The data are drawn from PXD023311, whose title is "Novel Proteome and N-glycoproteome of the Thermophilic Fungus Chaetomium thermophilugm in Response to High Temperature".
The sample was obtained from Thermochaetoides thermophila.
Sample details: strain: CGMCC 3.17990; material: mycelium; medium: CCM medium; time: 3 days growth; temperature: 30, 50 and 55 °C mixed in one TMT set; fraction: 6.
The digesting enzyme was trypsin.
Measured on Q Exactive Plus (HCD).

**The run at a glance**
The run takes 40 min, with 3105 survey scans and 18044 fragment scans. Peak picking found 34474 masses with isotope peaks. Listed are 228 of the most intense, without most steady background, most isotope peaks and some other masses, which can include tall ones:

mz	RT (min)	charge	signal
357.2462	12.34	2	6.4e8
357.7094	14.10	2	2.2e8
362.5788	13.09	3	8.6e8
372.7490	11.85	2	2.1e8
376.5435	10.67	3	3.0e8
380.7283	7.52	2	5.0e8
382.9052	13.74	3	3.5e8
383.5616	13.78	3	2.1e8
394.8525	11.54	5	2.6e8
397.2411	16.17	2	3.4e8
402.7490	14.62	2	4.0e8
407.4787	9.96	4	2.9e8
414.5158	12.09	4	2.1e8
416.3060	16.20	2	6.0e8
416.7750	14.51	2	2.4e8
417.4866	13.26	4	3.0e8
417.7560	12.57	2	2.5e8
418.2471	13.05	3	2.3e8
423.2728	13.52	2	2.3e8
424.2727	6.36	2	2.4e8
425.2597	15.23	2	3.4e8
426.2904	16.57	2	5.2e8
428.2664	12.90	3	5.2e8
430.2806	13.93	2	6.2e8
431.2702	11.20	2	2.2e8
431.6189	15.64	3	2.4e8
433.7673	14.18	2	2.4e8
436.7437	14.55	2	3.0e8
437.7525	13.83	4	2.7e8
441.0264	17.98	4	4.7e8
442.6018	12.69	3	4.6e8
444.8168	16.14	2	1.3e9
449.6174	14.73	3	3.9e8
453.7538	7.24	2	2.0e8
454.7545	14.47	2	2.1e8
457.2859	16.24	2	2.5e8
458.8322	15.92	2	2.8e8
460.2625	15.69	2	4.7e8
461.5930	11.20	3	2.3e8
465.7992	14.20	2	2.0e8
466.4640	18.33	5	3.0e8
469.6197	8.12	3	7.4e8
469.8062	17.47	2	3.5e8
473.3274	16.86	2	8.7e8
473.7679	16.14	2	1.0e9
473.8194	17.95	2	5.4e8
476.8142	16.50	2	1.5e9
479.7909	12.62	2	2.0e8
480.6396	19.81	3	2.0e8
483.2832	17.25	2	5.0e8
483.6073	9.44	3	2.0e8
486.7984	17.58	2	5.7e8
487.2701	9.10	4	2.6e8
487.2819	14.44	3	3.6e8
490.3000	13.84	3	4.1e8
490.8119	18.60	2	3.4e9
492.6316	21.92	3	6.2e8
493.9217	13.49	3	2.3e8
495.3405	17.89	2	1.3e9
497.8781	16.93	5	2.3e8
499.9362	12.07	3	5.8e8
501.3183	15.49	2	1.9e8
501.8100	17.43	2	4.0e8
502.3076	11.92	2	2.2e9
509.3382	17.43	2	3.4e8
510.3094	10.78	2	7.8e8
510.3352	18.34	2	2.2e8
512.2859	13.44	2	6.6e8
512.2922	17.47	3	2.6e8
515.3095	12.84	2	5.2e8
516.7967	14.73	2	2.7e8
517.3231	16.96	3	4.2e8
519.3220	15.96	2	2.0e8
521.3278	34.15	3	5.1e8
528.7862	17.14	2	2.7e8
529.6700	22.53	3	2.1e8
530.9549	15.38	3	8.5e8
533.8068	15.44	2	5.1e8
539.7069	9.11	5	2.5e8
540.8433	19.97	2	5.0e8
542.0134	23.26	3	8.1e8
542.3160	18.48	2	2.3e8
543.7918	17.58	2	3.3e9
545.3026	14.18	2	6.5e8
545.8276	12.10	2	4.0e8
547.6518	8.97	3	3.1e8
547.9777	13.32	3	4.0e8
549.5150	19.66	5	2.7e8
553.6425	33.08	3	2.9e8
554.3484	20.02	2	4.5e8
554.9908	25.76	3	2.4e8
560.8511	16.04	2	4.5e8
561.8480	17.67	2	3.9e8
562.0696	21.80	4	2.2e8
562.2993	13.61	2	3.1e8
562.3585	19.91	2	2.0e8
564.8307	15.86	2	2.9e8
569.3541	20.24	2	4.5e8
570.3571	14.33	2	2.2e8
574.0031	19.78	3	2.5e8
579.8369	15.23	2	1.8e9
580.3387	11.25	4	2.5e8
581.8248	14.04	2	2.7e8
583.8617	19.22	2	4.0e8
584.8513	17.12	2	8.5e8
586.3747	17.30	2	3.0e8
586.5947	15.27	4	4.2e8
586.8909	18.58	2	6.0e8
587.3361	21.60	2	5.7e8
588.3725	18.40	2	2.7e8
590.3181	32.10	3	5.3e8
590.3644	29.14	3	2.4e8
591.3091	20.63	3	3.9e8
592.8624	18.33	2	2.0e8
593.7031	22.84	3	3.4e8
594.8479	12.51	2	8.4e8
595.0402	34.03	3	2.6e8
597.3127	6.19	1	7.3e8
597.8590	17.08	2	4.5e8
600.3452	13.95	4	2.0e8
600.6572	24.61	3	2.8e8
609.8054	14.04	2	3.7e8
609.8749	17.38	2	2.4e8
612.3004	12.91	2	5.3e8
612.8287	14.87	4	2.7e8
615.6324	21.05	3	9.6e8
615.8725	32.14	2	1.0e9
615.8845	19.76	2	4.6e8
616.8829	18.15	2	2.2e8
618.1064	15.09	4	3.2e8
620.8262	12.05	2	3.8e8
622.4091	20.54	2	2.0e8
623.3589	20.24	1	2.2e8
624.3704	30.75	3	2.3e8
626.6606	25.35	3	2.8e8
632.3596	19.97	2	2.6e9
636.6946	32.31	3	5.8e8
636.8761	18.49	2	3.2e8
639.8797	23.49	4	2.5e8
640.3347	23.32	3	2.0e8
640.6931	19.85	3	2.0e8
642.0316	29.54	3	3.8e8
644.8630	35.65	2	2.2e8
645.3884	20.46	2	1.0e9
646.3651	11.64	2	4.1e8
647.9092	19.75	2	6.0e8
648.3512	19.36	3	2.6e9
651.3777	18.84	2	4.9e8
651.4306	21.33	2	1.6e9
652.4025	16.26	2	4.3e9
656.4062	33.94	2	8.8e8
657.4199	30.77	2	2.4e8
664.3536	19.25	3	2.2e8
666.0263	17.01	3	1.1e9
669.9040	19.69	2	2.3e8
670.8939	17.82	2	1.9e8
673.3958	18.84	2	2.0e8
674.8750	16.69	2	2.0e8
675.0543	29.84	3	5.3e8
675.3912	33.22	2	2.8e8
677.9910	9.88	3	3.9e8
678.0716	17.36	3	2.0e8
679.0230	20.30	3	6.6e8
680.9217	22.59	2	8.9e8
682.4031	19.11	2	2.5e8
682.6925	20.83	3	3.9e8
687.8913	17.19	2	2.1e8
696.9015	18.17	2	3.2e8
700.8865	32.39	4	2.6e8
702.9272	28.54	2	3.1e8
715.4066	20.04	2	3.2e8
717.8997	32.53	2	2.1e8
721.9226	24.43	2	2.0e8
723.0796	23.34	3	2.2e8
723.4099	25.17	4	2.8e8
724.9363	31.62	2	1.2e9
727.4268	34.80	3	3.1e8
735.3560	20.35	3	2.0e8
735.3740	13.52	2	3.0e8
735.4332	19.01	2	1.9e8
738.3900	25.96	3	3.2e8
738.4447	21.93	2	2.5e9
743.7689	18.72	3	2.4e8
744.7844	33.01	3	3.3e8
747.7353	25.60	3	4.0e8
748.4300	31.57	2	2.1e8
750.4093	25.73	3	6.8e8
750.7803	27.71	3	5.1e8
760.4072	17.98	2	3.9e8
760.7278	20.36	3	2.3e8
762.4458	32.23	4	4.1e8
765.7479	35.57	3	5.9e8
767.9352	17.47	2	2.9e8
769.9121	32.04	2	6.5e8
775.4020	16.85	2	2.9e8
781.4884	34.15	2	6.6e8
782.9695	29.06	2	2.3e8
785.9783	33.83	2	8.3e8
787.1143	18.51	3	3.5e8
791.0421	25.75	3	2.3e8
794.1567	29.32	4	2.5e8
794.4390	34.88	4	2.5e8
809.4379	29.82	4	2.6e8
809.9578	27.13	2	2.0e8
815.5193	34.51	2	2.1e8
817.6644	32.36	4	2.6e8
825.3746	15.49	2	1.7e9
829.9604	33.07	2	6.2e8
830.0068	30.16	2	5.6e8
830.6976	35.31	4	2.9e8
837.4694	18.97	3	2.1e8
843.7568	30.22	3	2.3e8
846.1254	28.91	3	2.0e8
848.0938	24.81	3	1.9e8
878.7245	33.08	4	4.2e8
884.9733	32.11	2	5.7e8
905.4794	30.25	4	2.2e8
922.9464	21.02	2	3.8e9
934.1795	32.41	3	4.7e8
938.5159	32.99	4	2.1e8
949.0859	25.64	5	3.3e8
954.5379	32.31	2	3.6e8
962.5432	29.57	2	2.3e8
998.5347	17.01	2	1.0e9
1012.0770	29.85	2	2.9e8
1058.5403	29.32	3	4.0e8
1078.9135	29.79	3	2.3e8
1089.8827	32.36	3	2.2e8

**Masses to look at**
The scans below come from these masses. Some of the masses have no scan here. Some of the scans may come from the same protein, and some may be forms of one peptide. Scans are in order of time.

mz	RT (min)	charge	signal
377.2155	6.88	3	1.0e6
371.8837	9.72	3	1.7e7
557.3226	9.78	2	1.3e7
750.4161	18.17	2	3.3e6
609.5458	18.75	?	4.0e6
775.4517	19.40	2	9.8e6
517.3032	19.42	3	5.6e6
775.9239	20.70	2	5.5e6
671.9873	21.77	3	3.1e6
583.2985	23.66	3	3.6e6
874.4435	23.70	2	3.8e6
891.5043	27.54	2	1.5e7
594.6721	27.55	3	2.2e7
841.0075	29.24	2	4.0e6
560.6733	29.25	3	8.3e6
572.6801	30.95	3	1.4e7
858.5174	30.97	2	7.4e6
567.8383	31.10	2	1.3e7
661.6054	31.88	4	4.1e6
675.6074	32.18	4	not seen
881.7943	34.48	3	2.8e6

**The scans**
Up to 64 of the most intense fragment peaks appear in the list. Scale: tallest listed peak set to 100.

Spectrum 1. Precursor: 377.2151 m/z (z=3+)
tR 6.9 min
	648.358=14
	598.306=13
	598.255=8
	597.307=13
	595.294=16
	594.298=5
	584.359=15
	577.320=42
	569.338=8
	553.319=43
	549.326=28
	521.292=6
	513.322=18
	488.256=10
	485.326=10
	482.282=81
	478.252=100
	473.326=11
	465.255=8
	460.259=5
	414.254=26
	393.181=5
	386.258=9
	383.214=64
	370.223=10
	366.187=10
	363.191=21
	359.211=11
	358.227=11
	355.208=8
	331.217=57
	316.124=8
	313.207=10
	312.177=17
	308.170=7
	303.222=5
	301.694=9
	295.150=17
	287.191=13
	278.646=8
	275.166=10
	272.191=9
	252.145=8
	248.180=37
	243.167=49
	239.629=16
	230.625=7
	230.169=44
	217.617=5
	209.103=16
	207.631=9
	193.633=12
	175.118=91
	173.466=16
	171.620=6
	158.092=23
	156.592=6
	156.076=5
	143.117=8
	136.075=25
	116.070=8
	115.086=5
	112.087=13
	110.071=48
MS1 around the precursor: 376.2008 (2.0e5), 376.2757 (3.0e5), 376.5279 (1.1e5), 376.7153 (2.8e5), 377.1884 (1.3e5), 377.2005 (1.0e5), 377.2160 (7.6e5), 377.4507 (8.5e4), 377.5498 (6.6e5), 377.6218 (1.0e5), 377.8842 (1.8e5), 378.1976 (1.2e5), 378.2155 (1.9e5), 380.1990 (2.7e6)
Explained peaks: 175.118 -> y1 +R, 312.177 -> y2 +H, 156.592 -> y2++, 383.214 -> y3 +A, 482.282 -> y4 +V, 553.319 -> y5 +A, 331.217 -> b1 +(+229.16)-T, 478.252 -> b2 +M(+15.99), 577.320 -> b3 +V, 648.358 -> b4 +A, 158.092 -> y1-NH3, 295.150 -> y2-NH3, 366.187 -> y3-NH3, 465.255 -> y4-NH3, 414.254 -> b2-CH4SO, 513.322 -> b3-CH4SO, 584.359 -> b4-CH4SO, 303.222 -> a1, 549.326 -> a3, 209.103 -> int AH, 308.170 -> int VAH, 110.071 -> Imm-H, 112.087 -> Imm-R-NH3, 230.169 -> tag ion
Best hit: (+229.16)-TM(+15.99)VAVAHR, 99%
Protein: Uncharacterized protein (CTHT_0057800, G0SCM9, Chaetomium thermophilum)

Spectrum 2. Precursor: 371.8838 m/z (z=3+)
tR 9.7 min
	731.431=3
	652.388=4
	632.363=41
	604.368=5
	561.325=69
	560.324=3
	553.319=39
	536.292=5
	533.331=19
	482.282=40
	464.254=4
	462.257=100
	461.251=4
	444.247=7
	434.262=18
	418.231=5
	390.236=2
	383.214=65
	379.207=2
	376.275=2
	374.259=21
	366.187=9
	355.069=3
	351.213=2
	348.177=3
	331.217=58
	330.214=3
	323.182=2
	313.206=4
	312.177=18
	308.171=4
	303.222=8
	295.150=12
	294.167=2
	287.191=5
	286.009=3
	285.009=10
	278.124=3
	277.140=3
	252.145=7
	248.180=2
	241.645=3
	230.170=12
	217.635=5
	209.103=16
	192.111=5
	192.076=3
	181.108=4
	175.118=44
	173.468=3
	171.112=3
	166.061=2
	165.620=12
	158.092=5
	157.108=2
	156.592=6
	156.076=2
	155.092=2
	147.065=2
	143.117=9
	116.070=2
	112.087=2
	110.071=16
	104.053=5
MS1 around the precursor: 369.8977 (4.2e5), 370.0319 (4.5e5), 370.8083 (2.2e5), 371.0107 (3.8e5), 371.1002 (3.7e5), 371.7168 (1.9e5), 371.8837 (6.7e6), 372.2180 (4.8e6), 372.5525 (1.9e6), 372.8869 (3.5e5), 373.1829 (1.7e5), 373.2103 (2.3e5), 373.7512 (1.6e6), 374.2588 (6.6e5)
Compared with scan 1, this peptide measures about 15.99 Da lighter. Recurring here: scan 1's b1, y1, y2, y2++, y3, y4 and y5. Moved by the same mass: that scan's b2 to 462.257, b3 to 561.325, b4 to 632.363.
Explained peaks: 175.118 -> y1 +R, 312.177 -> y2 +H, 156.592 -> y2++, 383.214 -> y3 +A, 192.111 -> y3++, 482.282 -> y4 +V, 241.645 -> y4++, 553.319 -> y5 +A, 652.388 -> y6 +V, 331.217 -> b1 +(+229.16)-T, 462.257 -> b2 +M, 561.325 -> b3 +V, 632.363 -> b4 +A, 731.431 -> b5 +V, 157.108 -> y1-H2O, 158.092 -> y1-NH3, 294.167 -> y2-H2O, 295.150 -> y2-NH3, 366.187 -> y3-NH3, 536.292 -> y5-NH3, 444.247 -> b2-H2O, 303.222 -> a1, 434.262 -> a2, 533.331 -> a3, 604.368 -> a4, 143.117 -> int VA-CO, 171.112 -> int VA, 181.108 -> int AH-CO, 209.103 -> int AH, 308.171 -> int VAH, 379.207 -> int AVAH, 104.053 -> Imm-M, 110.071 -> Imm-H, 112.087 -> Imm-R-NH3, 230.170 -> tag ion
Best hit: (+229.16)-TMVAVAHR, 99%
Protein: Uncharacterized protein (CTHT_0057800, G0SCM9, Chaetomium thermophilum)

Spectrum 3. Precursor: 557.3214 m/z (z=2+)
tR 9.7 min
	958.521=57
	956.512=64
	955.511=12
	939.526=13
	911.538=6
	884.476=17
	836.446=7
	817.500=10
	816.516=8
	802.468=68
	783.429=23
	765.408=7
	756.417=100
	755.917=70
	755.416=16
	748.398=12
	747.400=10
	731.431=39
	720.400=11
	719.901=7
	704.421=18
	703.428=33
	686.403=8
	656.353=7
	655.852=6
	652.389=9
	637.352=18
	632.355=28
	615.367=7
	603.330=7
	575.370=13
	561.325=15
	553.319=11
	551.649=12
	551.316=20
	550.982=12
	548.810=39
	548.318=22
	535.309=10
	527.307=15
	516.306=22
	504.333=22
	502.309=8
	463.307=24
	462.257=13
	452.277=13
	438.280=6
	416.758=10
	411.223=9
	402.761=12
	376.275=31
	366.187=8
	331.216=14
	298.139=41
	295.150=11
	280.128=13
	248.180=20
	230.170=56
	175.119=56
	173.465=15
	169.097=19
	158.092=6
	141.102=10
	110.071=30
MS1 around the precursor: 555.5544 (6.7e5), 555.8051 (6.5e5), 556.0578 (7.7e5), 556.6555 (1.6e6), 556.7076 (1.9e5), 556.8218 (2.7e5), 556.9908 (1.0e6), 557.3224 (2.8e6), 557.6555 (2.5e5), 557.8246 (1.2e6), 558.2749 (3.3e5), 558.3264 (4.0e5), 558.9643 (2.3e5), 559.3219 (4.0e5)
The same neutral mass as scan 2, in a different charge state and at about the same time. Shared peaks include scan 2's b1, b2, b3, b5, y1, y5 and y6.
Explained peaks: 175.119 -> y1 +R, 553.319 -> y5, 652.389 -> y6 +V, 783.429 -> y7 +M, 331.216 -> b1 +(+229.16)-T, 462.257 -> b2 +M, 561.325 -> b3 +V, 731.431 -> b5 +AV, 802.468 -> b6 +A, 939.526 -> b7 +H, 158.092 -> y1-NH3, 295.150 -> y2-NH3, 366.187 -> y3-NH3, 548.318 -> precursor-H2O++, 548.810 -> precursor-NH3++, 110.071 -> Imm-H, 230.170 -> tag ion
Best hit: (+229.16)-TMVAVAHR, 99%
Protein: Uncharacterized protein (CTHT_0057800, G0SCM9, Chaetomium thermophilum)

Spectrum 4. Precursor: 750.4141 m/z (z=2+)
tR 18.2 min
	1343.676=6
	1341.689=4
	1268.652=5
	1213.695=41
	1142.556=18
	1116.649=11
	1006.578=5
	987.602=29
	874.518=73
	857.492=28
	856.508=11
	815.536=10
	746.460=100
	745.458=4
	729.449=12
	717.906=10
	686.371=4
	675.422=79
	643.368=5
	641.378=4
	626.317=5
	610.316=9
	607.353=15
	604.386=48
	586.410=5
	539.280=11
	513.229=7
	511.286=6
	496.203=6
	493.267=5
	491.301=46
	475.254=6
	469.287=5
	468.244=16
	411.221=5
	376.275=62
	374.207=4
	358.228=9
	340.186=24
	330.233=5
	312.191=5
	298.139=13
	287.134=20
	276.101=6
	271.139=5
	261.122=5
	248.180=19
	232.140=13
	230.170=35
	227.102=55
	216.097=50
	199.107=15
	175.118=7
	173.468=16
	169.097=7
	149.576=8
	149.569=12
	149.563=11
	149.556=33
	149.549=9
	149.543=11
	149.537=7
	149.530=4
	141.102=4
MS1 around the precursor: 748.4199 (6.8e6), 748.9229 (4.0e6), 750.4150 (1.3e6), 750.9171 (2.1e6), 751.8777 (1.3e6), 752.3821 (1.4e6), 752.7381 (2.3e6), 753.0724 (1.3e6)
Explained peaks: 376.275 -> y1 +K(+229.16), 491.301 -> y2 +D, 604.386 -> y3 +I, 675.422 -> y4 +A, 746.460 -> y5 +A, 874.518 -> y6 +Q, 987.602 -> y7 +I, 1116.649 -> y8 +E, 1213.695 -> y9 +P, 607.353 -> y9++, 216.097 -> b2 +TN, 287.134 -> b3 +A, 513.229 -> b5 +PE, 626.317 -> b6 +I, 856.508 -> y6-H2O, 857.492 -> y6-NH3, 496.203 -> b5-NH3, 141.102 -> int AP-CO, 169.097 -> int AP, 199.107 -> int PE-CO, 227.102 -> int PE, 271.139 -> int QAA, 298.139 -> int APE, 340.186 -> int PEI, 411.221 -> int APEI, 468.244 -> int PEIQ, 539.280 -> int PEIQA, 610.316 -> int PEIQAA, 230.170 -> tag ion
Best hit: TNAPEIQAAIDK(+229.16), 99%
Protein: ATP synthase subunit alpha (CTHT_0073120, G0SHR7, Chaetomium thermophilum)

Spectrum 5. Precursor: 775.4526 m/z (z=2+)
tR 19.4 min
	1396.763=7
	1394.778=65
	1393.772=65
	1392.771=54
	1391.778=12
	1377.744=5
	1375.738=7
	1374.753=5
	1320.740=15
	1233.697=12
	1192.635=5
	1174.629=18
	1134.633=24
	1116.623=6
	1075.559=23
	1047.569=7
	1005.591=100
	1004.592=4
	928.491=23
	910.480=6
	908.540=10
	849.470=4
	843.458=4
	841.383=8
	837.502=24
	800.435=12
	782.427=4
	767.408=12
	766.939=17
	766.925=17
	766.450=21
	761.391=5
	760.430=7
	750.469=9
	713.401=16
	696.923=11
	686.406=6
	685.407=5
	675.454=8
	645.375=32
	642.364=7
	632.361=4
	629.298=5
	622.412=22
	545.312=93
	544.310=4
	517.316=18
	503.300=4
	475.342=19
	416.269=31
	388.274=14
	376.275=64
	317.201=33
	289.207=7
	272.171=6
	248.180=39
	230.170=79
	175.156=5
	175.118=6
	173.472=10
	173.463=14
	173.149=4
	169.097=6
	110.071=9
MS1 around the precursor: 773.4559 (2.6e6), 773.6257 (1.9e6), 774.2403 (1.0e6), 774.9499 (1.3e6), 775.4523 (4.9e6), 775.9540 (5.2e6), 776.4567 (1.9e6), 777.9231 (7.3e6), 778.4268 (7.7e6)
Explained peaks: 376.275 -> y1 +K(+229.16), 475.342 -> y2 +V, 622.412 -> y3 +F, 750.469 -> y4 +Q, 837.502 -> y5 +S, 908.540 -> y6 +A, 1005.591 -> y7 +P, 503.300 -> y7++, 1134.633 -> y8 +E, 1233.697 -> y9 +V, 317.201 -> b1 +(+229.16)-S, 416.269 -> b2 +V, 545.312 -> b3 +E, 642.364 -> b4 +P, 713.401 -> b5 +A, 800.435 -> b6 +S, 928.491 -> b7 +Q, 1075.559 -> b8 +F, 1174.629 -> b9 +V, 1116.623 -> y8-H2O, 782.427 -> b6-H2O, 910.480 -> b7-H2O, 289.207 -> a1, 388.274 -> a2, 517.316 -> a3, 685.407 -> a5, 1047.569 -> a8, 766.450 -> precursor-H2O++, 766.939 -> precursor-NH3++, 169.097 -> int PA, 230.170 -> tag ion
Best hit: (+229.16)-SVEPASQFVK(+229.16), 99%
Protein: Importin N-terminal domain-containing protein (CTHT_0011710, G0S0Y8, Chaetomium thermophilum)

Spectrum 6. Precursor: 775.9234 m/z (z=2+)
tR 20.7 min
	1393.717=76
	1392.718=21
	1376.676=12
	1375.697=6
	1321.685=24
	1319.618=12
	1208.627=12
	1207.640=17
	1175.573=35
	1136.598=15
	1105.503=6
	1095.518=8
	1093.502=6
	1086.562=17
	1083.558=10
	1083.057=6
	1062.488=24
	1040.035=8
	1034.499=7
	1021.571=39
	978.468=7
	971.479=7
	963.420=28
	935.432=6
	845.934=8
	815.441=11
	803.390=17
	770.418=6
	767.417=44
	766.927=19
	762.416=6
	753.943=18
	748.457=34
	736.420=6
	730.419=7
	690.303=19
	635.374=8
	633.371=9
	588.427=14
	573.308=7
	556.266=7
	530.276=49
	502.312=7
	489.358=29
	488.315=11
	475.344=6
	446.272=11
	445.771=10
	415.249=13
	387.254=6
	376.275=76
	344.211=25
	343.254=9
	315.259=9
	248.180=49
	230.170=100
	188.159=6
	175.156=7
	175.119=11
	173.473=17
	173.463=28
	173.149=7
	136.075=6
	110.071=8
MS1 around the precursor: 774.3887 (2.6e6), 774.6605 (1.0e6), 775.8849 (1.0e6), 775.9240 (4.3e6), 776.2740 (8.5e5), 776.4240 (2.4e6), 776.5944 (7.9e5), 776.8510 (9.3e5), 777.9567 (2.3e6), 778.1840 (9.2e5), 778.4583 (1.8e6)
Explained peaks: 376.275 -> y1 +K(+229.16), 489.358 -> y2 +L, 588.427 -> y3 +V, 748.457 -> y4 +C(+57.02), 1021.571 -> y6 +C(+57.02)I, 1136.598 -> y7 +D, 1207.640 -> y8 +A, 344.211 -> b1 +(+229.16)-N, 415.249 -> b2 +A, 530.276 -> b3 +D, 690.303 -> b4 +C(+57.02), 803.390 -> b5 +I, 963.420 -> b6 +C(+57.02), 1062.488 -> b7 +V, 1175.573 -> b8 +L, 387.254 -> a2, 1034.499 -> a7, 767.417 -> precursor-NH3++, 230.170 -> tag ion
Best hit: (+229.16)-NADC(+57.02)IC(+57.02)VLK(+229.16), 99%
Protein: Uncharacterized protein (CTHT_0057800, G0SCM9, Chaetomium thermophilum)

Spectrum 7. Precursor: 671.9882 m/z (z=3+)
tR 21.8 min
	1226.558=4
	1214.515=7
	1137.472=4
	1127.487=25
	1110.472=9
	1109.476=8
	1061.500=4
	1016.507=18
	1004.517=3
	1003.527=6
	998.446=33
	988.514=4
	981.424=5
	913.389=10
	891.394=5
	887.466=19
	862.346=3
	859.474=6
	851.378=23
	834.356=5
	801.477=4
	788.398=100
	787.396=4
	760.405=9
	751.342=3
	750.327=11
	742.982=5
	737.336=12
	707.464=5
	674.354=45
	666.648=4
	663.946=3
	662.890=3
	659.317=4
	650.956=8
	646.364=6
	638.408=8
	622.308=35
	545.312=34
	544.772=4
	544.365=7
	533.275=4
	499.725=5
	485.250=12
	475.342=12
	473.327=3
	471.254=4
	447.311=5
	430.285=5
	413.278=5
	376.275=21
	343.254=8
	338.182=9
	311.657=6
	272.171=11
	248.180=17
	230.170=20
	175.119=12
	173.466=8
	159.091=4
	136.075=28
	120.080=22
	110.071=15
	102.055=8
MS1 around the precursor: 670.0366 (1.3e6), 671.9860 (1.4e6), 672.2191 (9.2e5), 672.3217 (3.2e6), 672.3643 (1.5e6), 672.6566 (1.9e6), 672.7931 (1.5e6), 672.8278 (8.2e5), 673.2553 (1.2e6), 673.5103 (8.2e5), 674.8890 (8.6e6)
Explained peaks: 175.119 -> y1 +R, 338.182 -> y2 +Y, 485.250 -> y3 +F, 622.308 -> y4 +H, 311.657 -> y4++, 737.336 -> y5 +D, 851.378 -> y6 +N, 998.446 -> y7 +F, 499.725 -> y7++, 1127.487 -> y8 +E, 1226.558 -> y9 +V, 343.254 -> b1 +(+229.16)-L, 430.285 -> b2 +S, 545.312 -> b3 +D, 674.354 -> b4 +E, 788.398 -> b5 +N, 887.466 -> b6 +V, 1016.507 -> b7 +E, 834.356 -> y6-NH3, 981.424 -> y7-NH3, 1109.476 -> y8-H2O, 646.364 -> a4, 760.405 -> a5, 859.474 -> a6, 988.514 -> a7, 102.055 -> Imm-E, 110.071 -> Imm-H, 120.080 -> Imm-F, 136.075 -> Imm-Y, 230.170 -> tag ion, 1110.472 -> y8-H2O iso1
Best hit: (+229.16)-LSDENVEFNDHFYR, 99%
Protein: Arylsulfatase (CTHT_0047660, G0SAT2, Chaetomium thermophilum)

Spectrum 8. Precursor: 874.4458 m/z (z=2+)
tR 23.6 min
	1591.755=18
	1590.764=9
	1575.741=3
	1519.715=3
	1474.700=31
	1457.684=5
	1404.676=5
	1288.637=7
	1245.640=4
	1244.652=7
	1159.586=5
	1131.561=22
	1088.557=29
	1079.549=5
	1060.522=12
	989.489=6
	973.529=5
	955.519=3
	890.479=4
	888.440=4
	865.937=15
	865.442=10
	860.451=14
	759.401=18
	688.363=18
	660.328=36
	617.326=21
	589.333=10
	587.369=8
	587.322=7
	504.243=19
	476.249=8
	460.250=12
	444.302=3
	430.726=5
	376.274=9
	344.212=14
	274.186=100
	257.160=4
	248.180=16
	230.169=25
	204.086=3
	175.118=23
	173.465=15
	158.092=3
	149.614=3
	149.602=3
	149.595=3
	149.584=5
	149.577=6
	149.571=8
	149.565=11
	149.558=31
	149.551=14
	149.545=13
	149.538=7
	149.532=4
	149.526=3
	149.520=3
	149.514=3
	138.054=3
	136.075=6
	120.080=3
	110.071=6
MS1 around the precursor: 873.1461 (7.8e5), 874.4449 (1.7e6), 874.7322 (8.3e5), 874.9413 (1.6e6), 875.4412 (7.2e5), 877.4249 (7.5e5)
Explained peaks: 175.118 -> y1 +R, 274.186 -> y2 +V, 460.250 -> y4 +AD, 660.328 -> y6 +AE, 888.440 -> y8 +LD, 989.489 -> y9 +T, 1060.522 -> y10 +A, 1131.561 -> y11 +A, 1244.652 -> y12 +I, 1404.676 -> y13 +C(+57.02), 344.212 -> b1 +(+229.16)-N, 504.243 -> b2 +C(+57.02), 617.326 -> b3 +I, 688.363 -> b4 +A, 759.401 -> b5 +A, 860.451 -> b6 +T, 973.529 -> b7 +L, 1088.557 -> b8 +D, 1159.586 -> b9 +A, 1288.637 -> b10 +E, 1474.700 -> b12 +AD, 158.092 -> y1-NH3, 257.160 -> y2-NH3, 955.519 -> b7-H2O, 1457.684 -> b12-NH3, 476.249 -> a2, 589.333 -> a3, 865.442 -> precursor-H2O++, 865.937 -> precursor-NH3++, 230.169 -> tag ion
Best hit: (+229.16)-NC(+57.02)IAATLDAEADVR, 99%
Protein: Importin N-terminal domain-containing protein (CTHT_0011710, G0S0Y8, Chaetomium thermophilum)

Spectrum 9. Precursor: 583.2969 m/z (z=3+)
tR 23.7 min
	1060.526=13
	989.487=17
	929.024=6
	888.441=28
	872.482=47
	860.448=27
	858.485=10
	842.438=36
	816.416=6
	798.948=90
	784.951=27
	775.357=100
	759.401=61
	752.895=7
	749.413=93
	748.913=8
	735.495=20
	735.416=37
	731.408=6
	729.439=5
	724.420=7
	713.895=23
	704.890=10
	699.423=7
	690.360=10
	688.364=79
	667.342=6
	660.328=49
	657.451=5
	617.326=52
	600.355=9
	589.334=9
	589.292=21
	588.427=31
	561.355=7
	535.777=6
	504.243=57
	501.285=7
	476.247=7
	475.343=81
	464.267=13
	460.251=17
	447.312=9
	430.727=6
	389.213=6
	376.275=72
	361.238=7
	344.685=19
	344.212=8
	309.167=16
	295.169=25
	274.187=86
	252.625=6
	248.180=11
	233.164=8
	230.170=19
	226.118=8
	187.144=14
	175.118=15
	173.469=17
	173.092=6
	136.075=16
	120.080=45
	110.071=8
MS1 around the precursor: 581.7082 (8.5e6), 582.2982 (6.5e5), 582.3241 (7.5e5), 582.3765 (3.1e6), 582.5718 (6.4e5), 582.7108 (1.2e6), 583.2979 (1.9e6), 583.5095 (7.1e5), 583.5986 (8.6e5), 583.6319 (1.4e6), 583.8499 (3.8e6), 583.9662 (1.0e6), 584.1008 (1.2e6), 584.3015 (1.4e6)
Same neutral mass as scan 8, in a different charge state and at about the same time. Shared peaks include scan 8's b6, y1, y2, y4, y6, y8, y9 and y10.
Explained peaks: 175.118 -> y1 +R, 274.187 -> y2 +V, 389.213 -> y3 +D, 460.251 -> y4 +A, 589.292 -> y5 +E, 660.328 -> y6 +A, 775.357 -> y7 +D, 888.441 -> y8 +L, 989.487 -> y9 +T, 1060.526 -> y10 +A, 344.212 -> b1 +(+229.16)-N, 504.243 -> b2 +C(+57.02), 617.326 -> b3 +I, 688.364 -> b4 +A, 759.401 -> b5 +A, 860.448 -> b6 +T, 842.438 -> b6-H2O, 476.247 -> a2, 589.334 -> a3, 731.408 -> a5, 173.092 -> int AT, 230.170 -> tag ion
Best hit: (+229.16)-NC(+57.02)IAATLDAEADVR, 99%
Protein: Importin N-terminal domain-containing protein (CTHT_0011710, G0S0Y8, Chaetomium thermophilum)
Probably co-isolated: (+229.16)-EAAVVVSRPGSGSAVFLVK(+229.16) (4+, m/z 583.60): 376.275 -> y1, 475.343 -> y2, 501.285 -> b3, 588.427 -> y3, 600.355 -> b4, 699.423 -> b5, 735.495 -> y4

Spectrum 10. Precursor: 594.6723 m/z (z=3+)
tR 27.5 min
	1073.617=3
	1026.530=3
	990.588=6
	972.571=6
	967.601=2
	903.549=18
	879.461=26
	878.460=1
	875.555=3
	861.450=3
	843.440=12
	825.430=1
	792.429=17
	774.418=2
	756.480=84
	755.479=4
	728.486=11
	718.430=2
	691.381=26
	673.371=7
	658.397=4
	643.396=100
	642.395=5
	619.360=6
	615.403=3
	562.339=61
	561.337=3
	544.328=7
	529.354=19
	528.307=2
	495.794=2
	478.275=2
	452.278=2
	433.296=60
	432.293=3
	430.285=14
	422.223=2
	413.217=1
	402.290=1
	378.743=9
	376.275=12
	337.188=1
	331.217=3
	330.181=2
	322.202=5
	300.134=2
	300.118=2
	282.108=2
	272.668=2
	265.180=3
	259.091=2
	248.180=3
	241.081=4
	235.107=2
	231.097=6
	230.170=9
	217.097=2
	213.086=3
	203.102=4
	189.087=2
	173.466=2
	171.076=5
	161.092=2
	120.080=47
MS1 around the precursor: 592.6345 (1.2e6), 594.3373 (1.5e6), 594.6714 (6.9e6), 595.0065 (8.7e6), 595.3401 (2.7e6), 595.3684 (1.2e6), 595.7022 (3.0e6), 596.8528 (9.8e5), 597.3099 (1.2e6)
Explained peaks: 376.275 -> y1 +K(+229.16), 433.296 -> y2 +G, 562.339 -> y3 +E, 691.381 -> y4 +E, 792.429 -> y5 +T, 879.461 -> y6 +S, 1026.530 -> y7 +F, 331.217 -> b1 +(+229.16)-T, 430.285 -> b2 +V, 529.354 -> b3 +V, 643.396 -> b4 +N, 756.480 -> b5 +L, 903.549 -> b6 +F, 990.588 -> b7 +S, 544.328 -> y3-H2O, 272.668 -> y3-H2O++, 673.371 -> y4-H2O, 337.188 -> y4-H2O++, 774.418 -> y5-H2O, 861.450 -> y6-H2O, 972.571 -> b7-H2O, 1073.617 -> b8-H2O, 402.290 -> a2, 615.403 -> a4, 728.486 -> a5, 875.555 -> a6, 161.092 -> int ST-CO, 171.076 -> int ST-H2O, 189.087 -> int ST, 203.102 -> int TE-CO, 213.086 -> int TE-H2O, 217.097 -> int FS-H2O, 231.097 -> int TE, 235.107 -> int FS, 241.081 -> int EE-H2O, 259.091 -> int EE, 120.080 -> Imm-F, 230.170 -> tag ion
Best hit: (+229.16)-TVVNLFSTEEGK(+229.16), 99%
Protein: Putative ubiquitin binding protein (CTHT_0004050, G0RZS8, Chaetomium thermophilum)
Probably co-isolated: (+229.16)-SEIVVPIVVGGEK(+229.16) (3+, m/z 595.37): 619.360 -> y4, 658.397 -> b4, 718.430 -> y5, 967.601 -> b7

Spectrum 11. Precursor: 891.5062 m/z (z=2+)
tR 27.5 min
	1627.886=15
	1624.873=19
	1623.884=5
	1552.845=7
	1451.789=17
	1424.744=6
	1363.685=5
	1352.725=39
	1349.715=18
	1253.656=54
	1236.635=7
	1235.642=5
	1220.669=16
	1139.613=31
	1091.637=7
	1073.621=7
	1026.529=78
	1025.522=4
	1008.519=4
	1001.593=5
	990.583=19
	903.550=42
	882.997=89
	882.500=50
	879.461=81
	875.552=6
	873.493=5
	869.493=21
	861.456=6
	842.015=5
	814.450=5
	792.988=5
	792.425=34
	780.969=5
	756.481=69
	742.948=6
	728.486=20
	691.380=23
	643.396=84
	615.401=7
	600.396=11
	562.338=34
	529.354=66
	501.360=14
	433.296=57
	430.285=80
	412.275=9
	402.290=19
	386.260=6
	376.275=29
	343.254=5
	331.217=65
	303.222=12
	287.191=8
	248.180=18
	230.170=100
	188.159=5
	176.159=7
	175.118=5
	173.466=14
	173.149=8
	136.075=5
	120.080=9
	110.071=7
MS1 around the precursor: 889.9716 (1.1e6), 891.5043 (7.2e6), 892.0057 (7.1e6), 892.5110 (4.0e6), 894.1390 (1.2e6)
Same neutral mass as scan 10, at another charge and at about the same time. Recurring here: that scan's b7, y1, y2, y3, y4, y5, y6 and y7.
Explained peaks: 376.275 -> y1 +K(+229.16), 433.296 -> y2 +G, 562.338 -> y3 +E, 691.380 -> y4 +E, 792.425 -> y5 +T, 879.461 -> y6 +S, 1026.529 -> y7 +F, 1139.613 -> y8 +L, 1253.656 -> y9 +N, 1352.725 -> y10 +V, 1451.789 -> y11 +V, 331.217 -> b1 +(+229.16)-T, 430.285 -> b2 +V, 529.354 -> b3 +V, 643.396 -> b4 +N, 756.481 -> b5 +L, 903.550 -> b6 +F, 990.583 -> b7 +S, 1091.637 -> b8 +T, 1220.669 -> b9 +E, 1349.715 -> b10 +E, 861.456 -> y6-H2O, 1008.519 -> y7-H2O, 1235.642 -> y9-H2O, 1236.635 -> y9-NH3, 412.275 -> b2-H2O, 1073.621 -> b8-H2O, 303.222 -> a1, 402.290 -> a2, 501.360 -> a3, 615.401 -> a4, 728.486 -> a5, 875.552 -> a6, 882.500 -> precursor-H2O++, 882.997 -> precursor-NH3++, 120.080 -> Imm-F, 230.170 -> tag ion
Best hit: (+229.16)-TVVNLFSTEEGK(+229.16), 99%
Protein: Putative ubiquitin binding protein (CTHT_0004050, G0RZS8, Chaetomium thermophilum)

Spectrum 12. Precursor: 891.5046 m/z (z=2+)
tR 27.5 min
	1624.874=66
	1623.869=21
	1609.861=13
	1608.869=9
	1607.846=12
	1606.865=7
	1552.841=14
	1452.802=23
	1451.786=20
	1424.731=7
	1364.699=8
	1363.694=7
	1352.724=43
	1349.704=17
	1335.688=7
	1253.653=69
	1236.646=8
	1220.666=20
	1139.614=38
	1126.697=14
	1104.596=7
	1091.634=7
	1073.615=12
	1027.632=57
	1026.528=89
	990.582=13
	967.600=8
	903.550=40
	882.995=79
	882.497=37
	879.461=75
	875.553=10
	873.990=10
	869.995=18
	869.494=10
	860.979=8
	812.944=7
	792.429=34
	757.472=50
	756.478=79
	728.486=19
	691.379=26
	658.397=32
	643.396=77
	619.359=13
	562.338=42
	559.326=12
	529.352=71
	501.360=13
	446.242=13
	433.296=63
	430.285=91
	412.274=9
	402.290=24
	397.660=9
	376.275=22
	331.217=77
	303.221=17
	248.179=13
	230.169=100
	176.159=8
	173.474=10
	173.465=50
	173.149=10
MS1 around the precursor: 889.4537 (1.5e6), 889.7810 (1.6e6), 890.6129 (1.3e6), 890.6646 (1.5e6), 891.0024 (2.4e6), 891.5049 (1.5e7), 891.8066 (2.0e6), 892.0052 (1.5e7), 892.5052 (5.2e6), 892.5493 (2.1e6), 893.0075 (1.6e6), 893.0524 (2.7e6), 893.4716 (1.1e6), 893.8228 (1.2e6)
Same neutral mass as scan 10, at another charge and at about the same time. The peaks in common include scan 10's b7, y1, y2, y3, y4, y5, y6 and y7.
Explained peaks: 376.275 -> y1 +K(+229.16), 433.296 -> y2 +G, 562.338 -> y3 +E, 691.379 -> y4 +E, 792.429 -> y5 +T, 879.461 -> y6 +S, 1026.528 -> y7 +F, 1139.614 -> y8 +L, 1253.653 -> y9 +N, 1352.724 -> y10 +V, 1451.786 -> y11 +V, 331.217 -> b1 +(+229.16)-T, 430.285 -> b2 +V, 529.352 -> b3 +V, 643.396 -> b4 +N, 756.478 -> b5 +L, 903.550 -> b6 +F, 990.582 -> b7 +S, 1091.634 -> b8 +T, 1220.666 -> b9 +E, 1349.704 -> b10 +E, 1335.688 -> y10-NH3, 412.274 -> b2-H2O, 1073.615 -> b8-H2O, 303.221 -> a1, 402.290 -> a2, 501.360 -> a3, 728.486 -> a5, 875.553 -> a6, 882.497 -> precursor-H2O++, 882.995 -> precursor-NH3++, 230.169 -> tag ion
Best hit: (+229.16)-TVVNLFSTEEGK(+229.16), 99%
Protein: Putative ubiquitin binding protein (CTHT_0004050, G0RZS8, Chaetomium thermophilum)

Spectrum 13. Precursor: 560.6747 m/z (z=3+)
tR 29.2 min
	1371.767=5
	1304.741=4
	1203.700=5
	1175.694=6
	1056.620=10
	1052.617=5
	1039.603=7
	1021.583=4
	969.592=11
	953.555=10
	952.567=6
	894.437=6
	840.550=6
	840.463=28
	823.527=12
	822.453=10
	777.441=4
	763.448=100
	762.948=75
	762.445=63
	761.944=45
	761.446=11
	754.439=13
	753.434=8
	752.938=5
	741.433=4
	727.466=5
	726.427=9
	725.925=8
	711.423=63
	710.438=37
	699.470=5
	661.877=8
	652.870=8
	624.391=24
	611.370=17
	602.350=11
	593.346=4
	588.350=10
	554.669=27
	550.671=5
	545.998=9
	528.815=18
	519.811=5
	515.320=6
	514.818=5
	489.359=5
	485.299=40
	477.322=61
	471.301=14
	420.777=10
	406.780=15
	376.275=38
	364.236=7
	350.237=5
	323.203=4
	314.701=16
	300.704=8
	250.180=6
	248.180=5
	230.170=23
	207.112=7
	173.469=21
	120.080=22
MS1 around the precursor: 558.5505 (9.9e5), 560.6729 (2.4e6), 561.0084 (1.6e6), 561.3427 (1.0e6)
Explained peaks: 376.275 -> y1 +K(+229.16), 477.322 -> y2 +T, 624.391 -> y3 +F, 711.423 -> y4 +S, 840.463 -> y5 +E, 953.555 -> y6 +I, 1052.617 -> y7 +V, 250.180 -> b2++ +(+229.16)-LR, 314.701 -> b3++ +E, 727.466 -> b4 +V, 364.236 -> b4++, 840.550 -> b5 +I, 420.777 -> b5++, 969.592 -> b6 +E, 485.299 -> b6++, 1056.620 -> b7 +S, 528.815 -> b7++, 1203.700 -> b8 +F, 602.350 -> b8++, 1304.741 -> b9 +T, 652.870 -> b9++, 822.453 -> y5-H2O, 611.370 -> b3-NH3, 710.438 -> b4-NH3, 823.527 -> b5-NH3, 952.567 -> b6-NH3, 1039.603 -> b7-NH3, 519.811 -> b7-H2O++, 593.346 -> b8-H2O++, 699.470 -> a4, 1175.694 -> a8, 554.669 -> precursor-H2O+++, 120.080 -> Imm-F, 230.170 -> tag ion
Best hit: (+229.16)-LREVIESFTK(+229.16), 99%
Protein: ATP synthase subunit alpha (CTHT_0073120, G0SHR7, Chaetomium thermophilum)

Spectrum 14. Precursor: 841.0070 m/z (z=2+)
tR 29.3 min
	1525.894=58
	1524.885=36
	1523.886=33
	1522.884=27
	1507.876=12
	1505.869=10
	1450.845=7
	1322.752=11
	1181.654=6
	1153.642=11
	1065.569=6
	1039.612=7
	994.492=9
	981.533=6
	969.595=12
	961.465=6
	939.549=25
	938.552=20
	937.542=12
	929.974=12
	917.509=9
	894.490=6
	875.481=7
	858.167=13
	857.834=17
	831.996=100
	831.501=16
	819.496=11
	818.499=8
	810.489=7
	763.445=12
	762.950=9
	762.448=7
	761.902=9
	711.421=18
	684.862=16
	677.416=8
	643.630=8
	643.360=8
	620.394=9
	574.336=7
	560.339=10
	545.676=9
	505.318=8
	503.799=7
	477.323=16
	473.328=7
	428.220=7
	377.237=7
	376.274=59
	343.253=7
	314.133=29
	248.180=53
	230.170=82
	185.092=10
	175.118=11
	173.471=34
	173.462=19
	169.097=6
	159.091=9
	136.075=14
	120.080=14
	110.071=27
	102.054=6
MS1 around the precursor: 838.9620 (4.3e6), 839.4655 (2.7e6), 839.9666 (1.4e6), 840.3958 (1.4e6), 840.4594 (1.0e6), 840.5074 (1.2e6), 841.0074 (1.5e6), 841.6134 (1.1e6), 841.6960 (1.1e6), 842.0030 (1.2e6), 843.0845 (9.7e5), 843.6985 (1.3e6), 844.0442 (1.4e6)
Explained peaks: 376.274 -> y1 +K(+229.16), 477.323 -> y2 +T, 711.421 -> y4 +SF, 1181.654 -> y8, 343.253 -> b1 +(+229.16)-L, 969.595 -> b6, 831.501 -> precursor-H2O++, 831.996 -> precursor-NH3++, 102.054 -> Imm-E, 120.080 -> Imm-F, 230.170 -> tag ion
Best hit: (+229.16)-LREVIESFTK(+229.16) isolated at M+1, 70%; or anything else, 30%
Protein: ATP synthase subunit alpha (CTHT_0073120, G0SHR7, Chaetomium thermophilum), if the peptide is right

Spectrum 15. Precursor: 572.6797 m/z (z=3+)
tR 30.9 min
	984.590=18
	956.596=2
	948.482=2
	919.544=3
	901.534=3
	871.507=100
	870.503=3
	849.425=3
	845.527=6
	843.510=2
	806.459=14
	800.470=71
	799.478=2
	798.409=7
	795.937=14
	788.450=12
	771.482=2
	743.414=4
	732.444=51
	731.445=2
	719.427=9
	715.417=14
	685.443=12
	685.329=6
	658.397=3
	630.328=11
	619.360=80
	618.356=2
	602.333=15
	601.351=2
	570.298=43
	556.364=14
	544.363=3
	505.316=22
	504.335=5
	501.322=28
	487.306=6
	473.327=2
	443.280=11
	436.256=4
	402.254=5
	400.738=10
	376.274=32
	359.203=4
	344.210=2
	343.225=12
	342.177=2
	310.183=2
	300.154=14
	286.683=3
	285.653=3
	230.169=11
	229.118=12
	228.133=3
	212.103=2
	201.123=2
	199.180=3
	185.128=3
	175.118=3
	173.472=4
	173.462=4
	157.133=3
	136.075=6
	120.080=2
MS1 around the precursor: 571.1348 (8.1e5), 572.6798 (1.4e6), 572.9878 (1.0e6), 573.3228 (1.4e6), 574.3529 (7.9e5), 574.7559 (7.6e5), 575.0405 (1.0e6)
Explained peaks: 376.274 -> y1 +K(+229.16), 505.316 -> y2 +Q(+0.98), 619.360 -> y3 +N, 310.183 -> y3++, 732.444 -> y4 +L, 845.527 -> y5 +I, 402.254 -> b2 +(+229.16)-TA, 501.322 -> b3 +V, 685.443 -> b5 +AL, 800.470 -> b6 +D, 871.507 -> b7 +A, 984.590 -> b8 +I, 487.306 -> y2-H2O, 601.351 -> y3-H2O, 602.333 -> y3-NH3, 715.417 -> y4-NH3, 473.327 -> a3, 843.510 -> a7, 956.596 -> a8, 157.133 -> int AL-CO, 185.128 -> int AL, 201.123 -> int LD-CO, 228.133 -> int LN, 229.118 -> int LD, 300.154 -> int ALD, 230.169 -> tag ion
Best hit: (+229.16)-TAVALDAILNQ(+0.98)K(+229.16), 85%; or (+229.16)-TAVALDAILN(+0.98)QK(+229.16), 15%
The peaks do not settle the modification site.
Protein: ATP synthase subunit alpha (CTHT_0073120, G0SHR7, Chaetomium thermophilum)

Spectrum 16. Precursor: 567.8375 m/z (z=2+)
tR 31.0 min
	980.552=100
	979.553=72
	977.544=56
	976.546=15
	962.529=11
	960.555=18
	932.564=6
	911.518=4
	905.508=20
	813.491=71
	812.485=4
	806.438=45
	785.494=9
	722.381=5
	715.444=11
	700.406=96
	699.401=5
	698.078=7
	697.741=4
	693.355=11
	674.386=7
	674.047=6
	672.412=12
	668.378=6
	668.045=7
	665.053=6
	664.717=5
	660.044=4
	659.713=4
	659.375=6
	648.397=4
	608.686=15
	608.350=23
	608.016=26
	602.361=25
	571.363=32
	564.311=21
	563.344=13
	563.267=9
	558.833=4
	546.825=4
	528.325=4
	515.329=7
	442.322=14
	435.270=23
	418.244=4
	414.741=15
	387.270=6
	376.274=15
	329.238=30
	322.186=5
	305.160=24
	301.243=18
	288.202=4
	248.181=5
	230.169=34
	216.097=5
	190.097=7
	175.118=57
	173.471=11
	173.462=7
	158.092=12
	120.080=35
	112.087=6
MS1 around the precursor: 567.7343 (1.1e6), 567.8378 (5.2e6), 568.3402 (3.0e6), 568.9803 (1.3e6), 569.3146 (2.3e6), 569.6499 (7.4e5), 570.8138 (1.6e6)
Explained peaks: 175.118 -> y1 +R, 322.186 -> y2 +F, 435.270 -> y3 +L, 564.311 -> y4 +E, 693.355 -> y5 +E, 806.438 -> y6 +I, 329.238 -> b1 +(+229.16)-V, 442.322 -> b2 +I, 571.363 -> b3 +E, 700.406 -> b4 +E, 813.491 -> b5 +L, 960.555 -> b6 +F, 158.092 -> y1-NH3, 305.160 -> y2-NH3, 418.244 -> y3-NH3, 301.243 -> a1, 672.412 -> a4, 785.494 -> a5, 932.564 -> a6, 558.833 -> precursor-H2O++, 112.087 -> Imm-R-NH3, 120.080 -> Imm-F, 230.169 -> tag ion
Best hit: (+229.16)-VIEELFR, 99%
Protein: Altered inheritance of mitochondria protein 32 (CTHT_0067630, G0SGU7, Chaetomium thermophilum)
Probably co-isolated: (+229.16)-VLRDDILALGASRPDPTVISQVIR (5+, m/z 567.53): 288.202 -> y2, 387.270 -> y3, 515.329 -> y4, 602.361 -> y5, 715.444 -> y6

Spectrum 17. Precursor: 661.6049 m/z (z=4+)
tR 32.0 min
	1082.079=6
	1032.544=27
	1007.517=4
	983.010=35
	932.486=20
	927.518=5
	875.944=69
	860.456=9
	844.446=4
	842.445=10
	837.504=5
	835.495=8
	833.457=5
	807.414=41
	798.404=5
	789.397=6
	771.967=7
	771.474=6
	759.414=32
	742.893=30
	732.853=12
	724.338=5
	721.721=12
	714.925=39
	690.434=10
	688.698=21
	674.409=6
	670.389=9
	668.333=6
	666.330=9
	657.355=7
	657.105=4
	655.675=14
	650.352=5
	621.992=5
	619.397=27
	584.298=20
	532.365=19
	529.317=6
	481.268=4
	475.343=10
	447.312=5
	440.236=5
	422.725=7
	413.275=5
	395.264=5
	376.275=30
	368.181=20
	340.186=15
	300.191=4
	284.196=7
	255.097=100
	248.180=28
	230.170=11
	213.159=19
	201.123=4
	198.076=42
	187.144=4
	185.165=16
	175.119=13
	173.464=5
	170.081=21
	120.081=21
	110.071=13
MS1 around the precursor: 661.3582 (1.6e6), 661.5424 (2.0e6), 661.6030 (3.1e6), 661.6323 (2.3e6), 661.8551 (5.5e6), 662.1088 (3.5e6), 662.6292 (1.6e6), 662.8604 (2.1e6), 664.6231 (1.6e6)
Explained peaks: 376.275 -> y1 +K(+229.16), 475.343 -> y2 +V, 532.365 -> y3 +G, 619.397 -> y4 +S, 690.434 -> y5 +A, 837.504 -> y6 +F, 1007.517 -> b7, 120.081 -> Imm-F, 230.170 -> tag ion
Best hit: (+229.16)-VYGMNNVQAEELVEFASGVK(+229.16) isolated at M+1, 90%
Protein: ATP synthase subunit alpha (CTHT_0073120, G0SHR7, Chaetomium thermophilum)

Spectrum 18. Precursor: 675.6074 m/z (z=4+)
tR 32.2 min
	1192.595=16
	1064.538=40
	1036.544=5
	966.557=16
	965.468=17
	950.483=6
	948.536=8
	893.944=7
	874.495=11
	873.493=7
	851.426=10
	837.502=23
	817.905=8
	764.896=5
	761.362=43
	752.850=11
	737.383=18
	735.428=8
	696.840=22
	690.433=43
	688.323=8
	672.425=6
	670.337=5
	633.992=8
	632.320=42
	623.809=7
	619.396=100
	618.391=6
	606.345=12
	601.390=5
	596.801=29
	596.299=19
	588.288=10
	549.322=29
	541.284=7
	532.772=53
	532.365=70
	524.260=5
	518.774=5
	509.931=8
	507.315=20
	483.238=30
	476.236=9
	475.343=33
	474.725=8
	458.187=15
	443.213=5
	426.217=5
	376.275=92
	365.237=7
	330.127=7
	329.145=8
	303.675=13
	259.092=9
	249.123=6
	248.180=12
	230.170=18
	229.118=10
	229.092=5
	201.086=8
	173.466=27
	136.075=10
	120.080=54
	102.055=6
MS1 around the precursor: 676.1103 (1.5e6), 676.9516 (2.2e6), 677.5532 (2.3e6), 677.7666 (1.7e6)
Explained peaks: 376.275 -> y1 +K(+229.16), 475.343 -> y2 +V, 532.365 -> y3 +G, 619.396 -> y4 +S, 690.433 -> y5 +A, 837.502 -> y6 +F, 549.322 -> b3 +(+229.16)-VYG, 737.383 -> b4 +M(+57.02), 851.426 -> b5 +N, 965.468 -> b6 +N, 1064.538 -> b7 +V, 1192.595 -> b8 +Q, 601.390 -> y4-H2O, 672.425 -> y5-H2O, 948.536 -> y7-H2O, 1036.544 -> a7, 201.086 -> int AE, 229.092 -> int NN, 229.118 -> int VE, 259.092 -> int EE, 329.145 -> int QAE, 330.127 -> int AEE, 443.213 -> int AEEL, 458.187 -> int QAEE, 102.055 -> Imm-E, 120.080 -> Imm-F, 136.075 -> Imm-Y, 230.170 -> tag ion
Best hit: (+229.16)-VYGM(+57.02)NNVQAEELVEFASGVK(+229.16), 25%; or anything else, 75%
Protein: ATP synthase subunit alpha (CTHT_0073120, G0SHR7, Chaetomium thermophilum), if the peptide is right

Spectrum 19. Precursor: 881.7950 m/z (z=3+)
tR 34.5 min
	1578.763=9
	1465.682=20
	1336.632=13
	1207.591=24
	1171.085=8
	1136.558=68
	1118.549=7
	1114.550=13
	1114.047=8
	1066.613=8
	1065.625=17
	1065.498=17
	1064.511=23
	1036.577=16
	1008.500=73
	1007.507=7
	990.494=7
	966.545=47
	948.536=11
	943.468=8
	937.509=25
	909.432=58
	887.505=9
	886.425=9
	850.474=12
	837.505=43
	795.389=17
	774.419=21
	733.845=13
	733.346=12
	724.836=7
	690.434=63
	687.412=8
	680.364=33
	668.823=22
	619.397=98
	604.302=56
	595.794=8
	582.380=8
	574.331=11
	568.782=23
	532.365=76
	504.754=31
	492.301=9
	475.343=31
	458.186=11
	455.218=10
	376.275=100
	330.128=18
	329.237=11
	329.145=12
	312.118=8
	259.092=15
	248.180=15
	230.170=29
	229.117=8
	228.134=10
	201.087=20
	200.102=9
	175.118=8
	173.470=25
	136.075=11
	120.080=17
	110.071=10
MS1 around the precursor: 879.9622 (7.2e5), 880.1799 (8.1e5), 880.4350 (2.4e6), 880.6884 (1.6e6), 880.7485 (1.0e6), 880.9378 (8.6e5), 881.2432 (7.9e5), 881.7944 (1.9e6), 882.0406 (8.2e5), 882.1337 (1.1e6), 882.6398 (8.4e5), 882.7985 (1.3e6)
Explained peaks: 376.275 -> y1 +K(+229.16), 475.343 -> y2 +V, 532.365 -> y3 +G, 619.397 -> y4 +S, 690.434 -> y5 +A, 837.505 -> y6 +F, 966.545 -> y7 +E, 329.237 -> b1 +(+229.16)-V, 492.301 -> b2 +Y, 680.364 -> b4 +GM, 795.389 -> b5 +N(+0.98), 909.432 -> b6 +N, 1008.500 -> b7 +V, 1136.558 -> b8 +Q, 1207.591 -> b9 +A, 1336.632 -> b10 +E, 1465.682 -> b11 +E, 1578.763 -> b12 +L, 948.536 -> y7-H2O, 990.494 -> b7-H2O, 1118.549 -> b8-H2O, 200.102 -> int QA, 201.087 -> int AE, 228.134 -> int VQ, 229.117 -> int VE, 259.092 -> int EE, 312.118 -> int AEE-H2O, 329.145 -> int N(+0.98)NV, 330.128 -> int AEE, 458.186 -> int QAEE, 120.080 -> Imm-F, 136.075 -> Imm-Y, 230.170 -> tag ion
Best hit: (+229.16)-VYGMN(+0.98)NVQAEELVEFASGVK(+229.16), 95%
Protein: ATP synthase subunit alpha (CTHT_0073120, G0SHR7, Chaetomium thermophilum)

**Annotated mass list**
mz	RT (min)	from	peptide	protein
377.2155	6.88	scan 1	(+229.16)-TM(+15.99)VAVAHR	Uncharacterized protein (G0SCM9)
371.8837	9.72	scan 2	(+229.16)-TMVAVAHR	Uncharacterized protein (G0SCM9)
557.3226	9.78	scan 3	(+229.16)-TMVAVAHR	Uncharacterized protein (G0SCM9)
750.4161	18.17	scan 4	TNAPEIQAAIDK(+229.16)	ATP synthase subunit alpha (G0SHR7)
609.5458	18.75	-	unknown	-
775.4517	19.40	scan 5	(+229.16)-SVEPASQFVK(+229.16)	Importin N-terminal domain-containing protein (G0S0Y8)
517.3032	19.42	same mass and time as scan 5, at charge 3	(+229.16)-SVEPASQFVK(+229.16)	Importin N-terminal domain-containing protein (G0S0Y8)
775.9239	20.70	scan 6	(+229.16)-NADC(+57.02)IC(+57.02)VLK(+229.16)	Uncharacterized protein (G0SCM9)
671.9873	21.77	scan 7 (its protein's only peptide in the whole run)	(+229.16)-LSDENVEFNDHFYR	Arylsulfatase (G0SAT2) (rests on one peptide)
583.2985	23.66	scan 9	(+229.16)-NC(+57.02)IAATLDAEADVR	Importin N-terminal domain-containing protein (G0S0Y8)
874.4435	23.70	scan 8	(+229.16)-NC(+57.02)IAATLDAEADVR	Importin N-terminal domain-containing protein (G0S0Y8)
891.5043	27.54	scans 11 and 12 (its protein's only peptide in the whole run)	(+229.16)-TVVNLFSTEEGK(+229.16)	Putative ubiquitin binding protein (G0RZS8) (rests on one peptide)
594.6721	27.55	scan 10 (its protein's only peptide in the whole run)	(+229.16)-TVVNLFSTEEGK(+229.16)	Putative ubiquitin binding protein (G0RZS8) (rests on one peptide)
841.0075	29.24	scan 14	(+229.16)-LREVIESFTK(+229.16) isolated at M+1 (uncertain)	ATP synthase subunit alpha (G0SHR7), if the peptide is right
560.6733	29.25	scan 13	(+229.16)-LREVIESFTK(+229.16)	ATP synthase subunit alpha (G0SHR7)
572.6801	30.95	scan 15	(+229.16)-TAVALDAILNQ(+0.98)K(+229.16) (site uncertain)	ATP synthase subunit alpha (G0SHR7)
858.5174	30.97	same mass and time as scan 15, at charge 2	(+229.16)-TAVALDAILNQ(+0.98)K(+229.16) (site uncertain)	ATP synthase subunit alpha (G0SHR7)
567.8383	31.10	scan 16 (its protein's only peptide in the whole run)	(+229.16)-VIEELFR	Altered inheritance of mitochondria protein 32 (G0SGU7) (rests on one peptide)
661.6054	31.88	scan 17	(+229.16)-VYGMNNVQAEELVEFASGVK(+229.16) isolated at M+1	ATP synthase subunit alpha (G0SHR7)
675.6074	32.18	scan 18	(+229.16)-VYGM(+57.02)NNVQAEELVEFASGVK(+229.16) (only a guess)	ATP synthase subunit alpha (G0SHR7), if the peptide is right
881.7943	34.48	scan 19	(+229.16)-VYGMN(+0.98)NVQAEELVEFASGVK(+229.16)	ATP synthase subunit alpha (G0SHR7)

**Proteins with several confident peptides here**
- Scans 1, 2, 3 and 6: 2 peptides of Uncharacterized protein (CTHT_0057800, G0SCM9, Chaetomium thermophilum). These scans cover residues 656-664 and 1271-1278 of its 1323 residues.
- Scans 4, 13, 15, 17 and 19: 4 peptides of ATP synthase subunit alpha (CTHT_0073120, G0SHR7, Chaetomium thermophilum). These scans cover residues 82-101, 217-228, 515-526 and 538-547 of its 552 residues. Scans 14 and 18 may belong here too.
- Scans 5, 8 and 9: 2 peptides of Importin N-terminal domain-containing protein (CTHT_0011710, G0S0Y8, Chaetomium thermophilum). These scans cover residues 8-21 and 284-293 of its 1054 residues.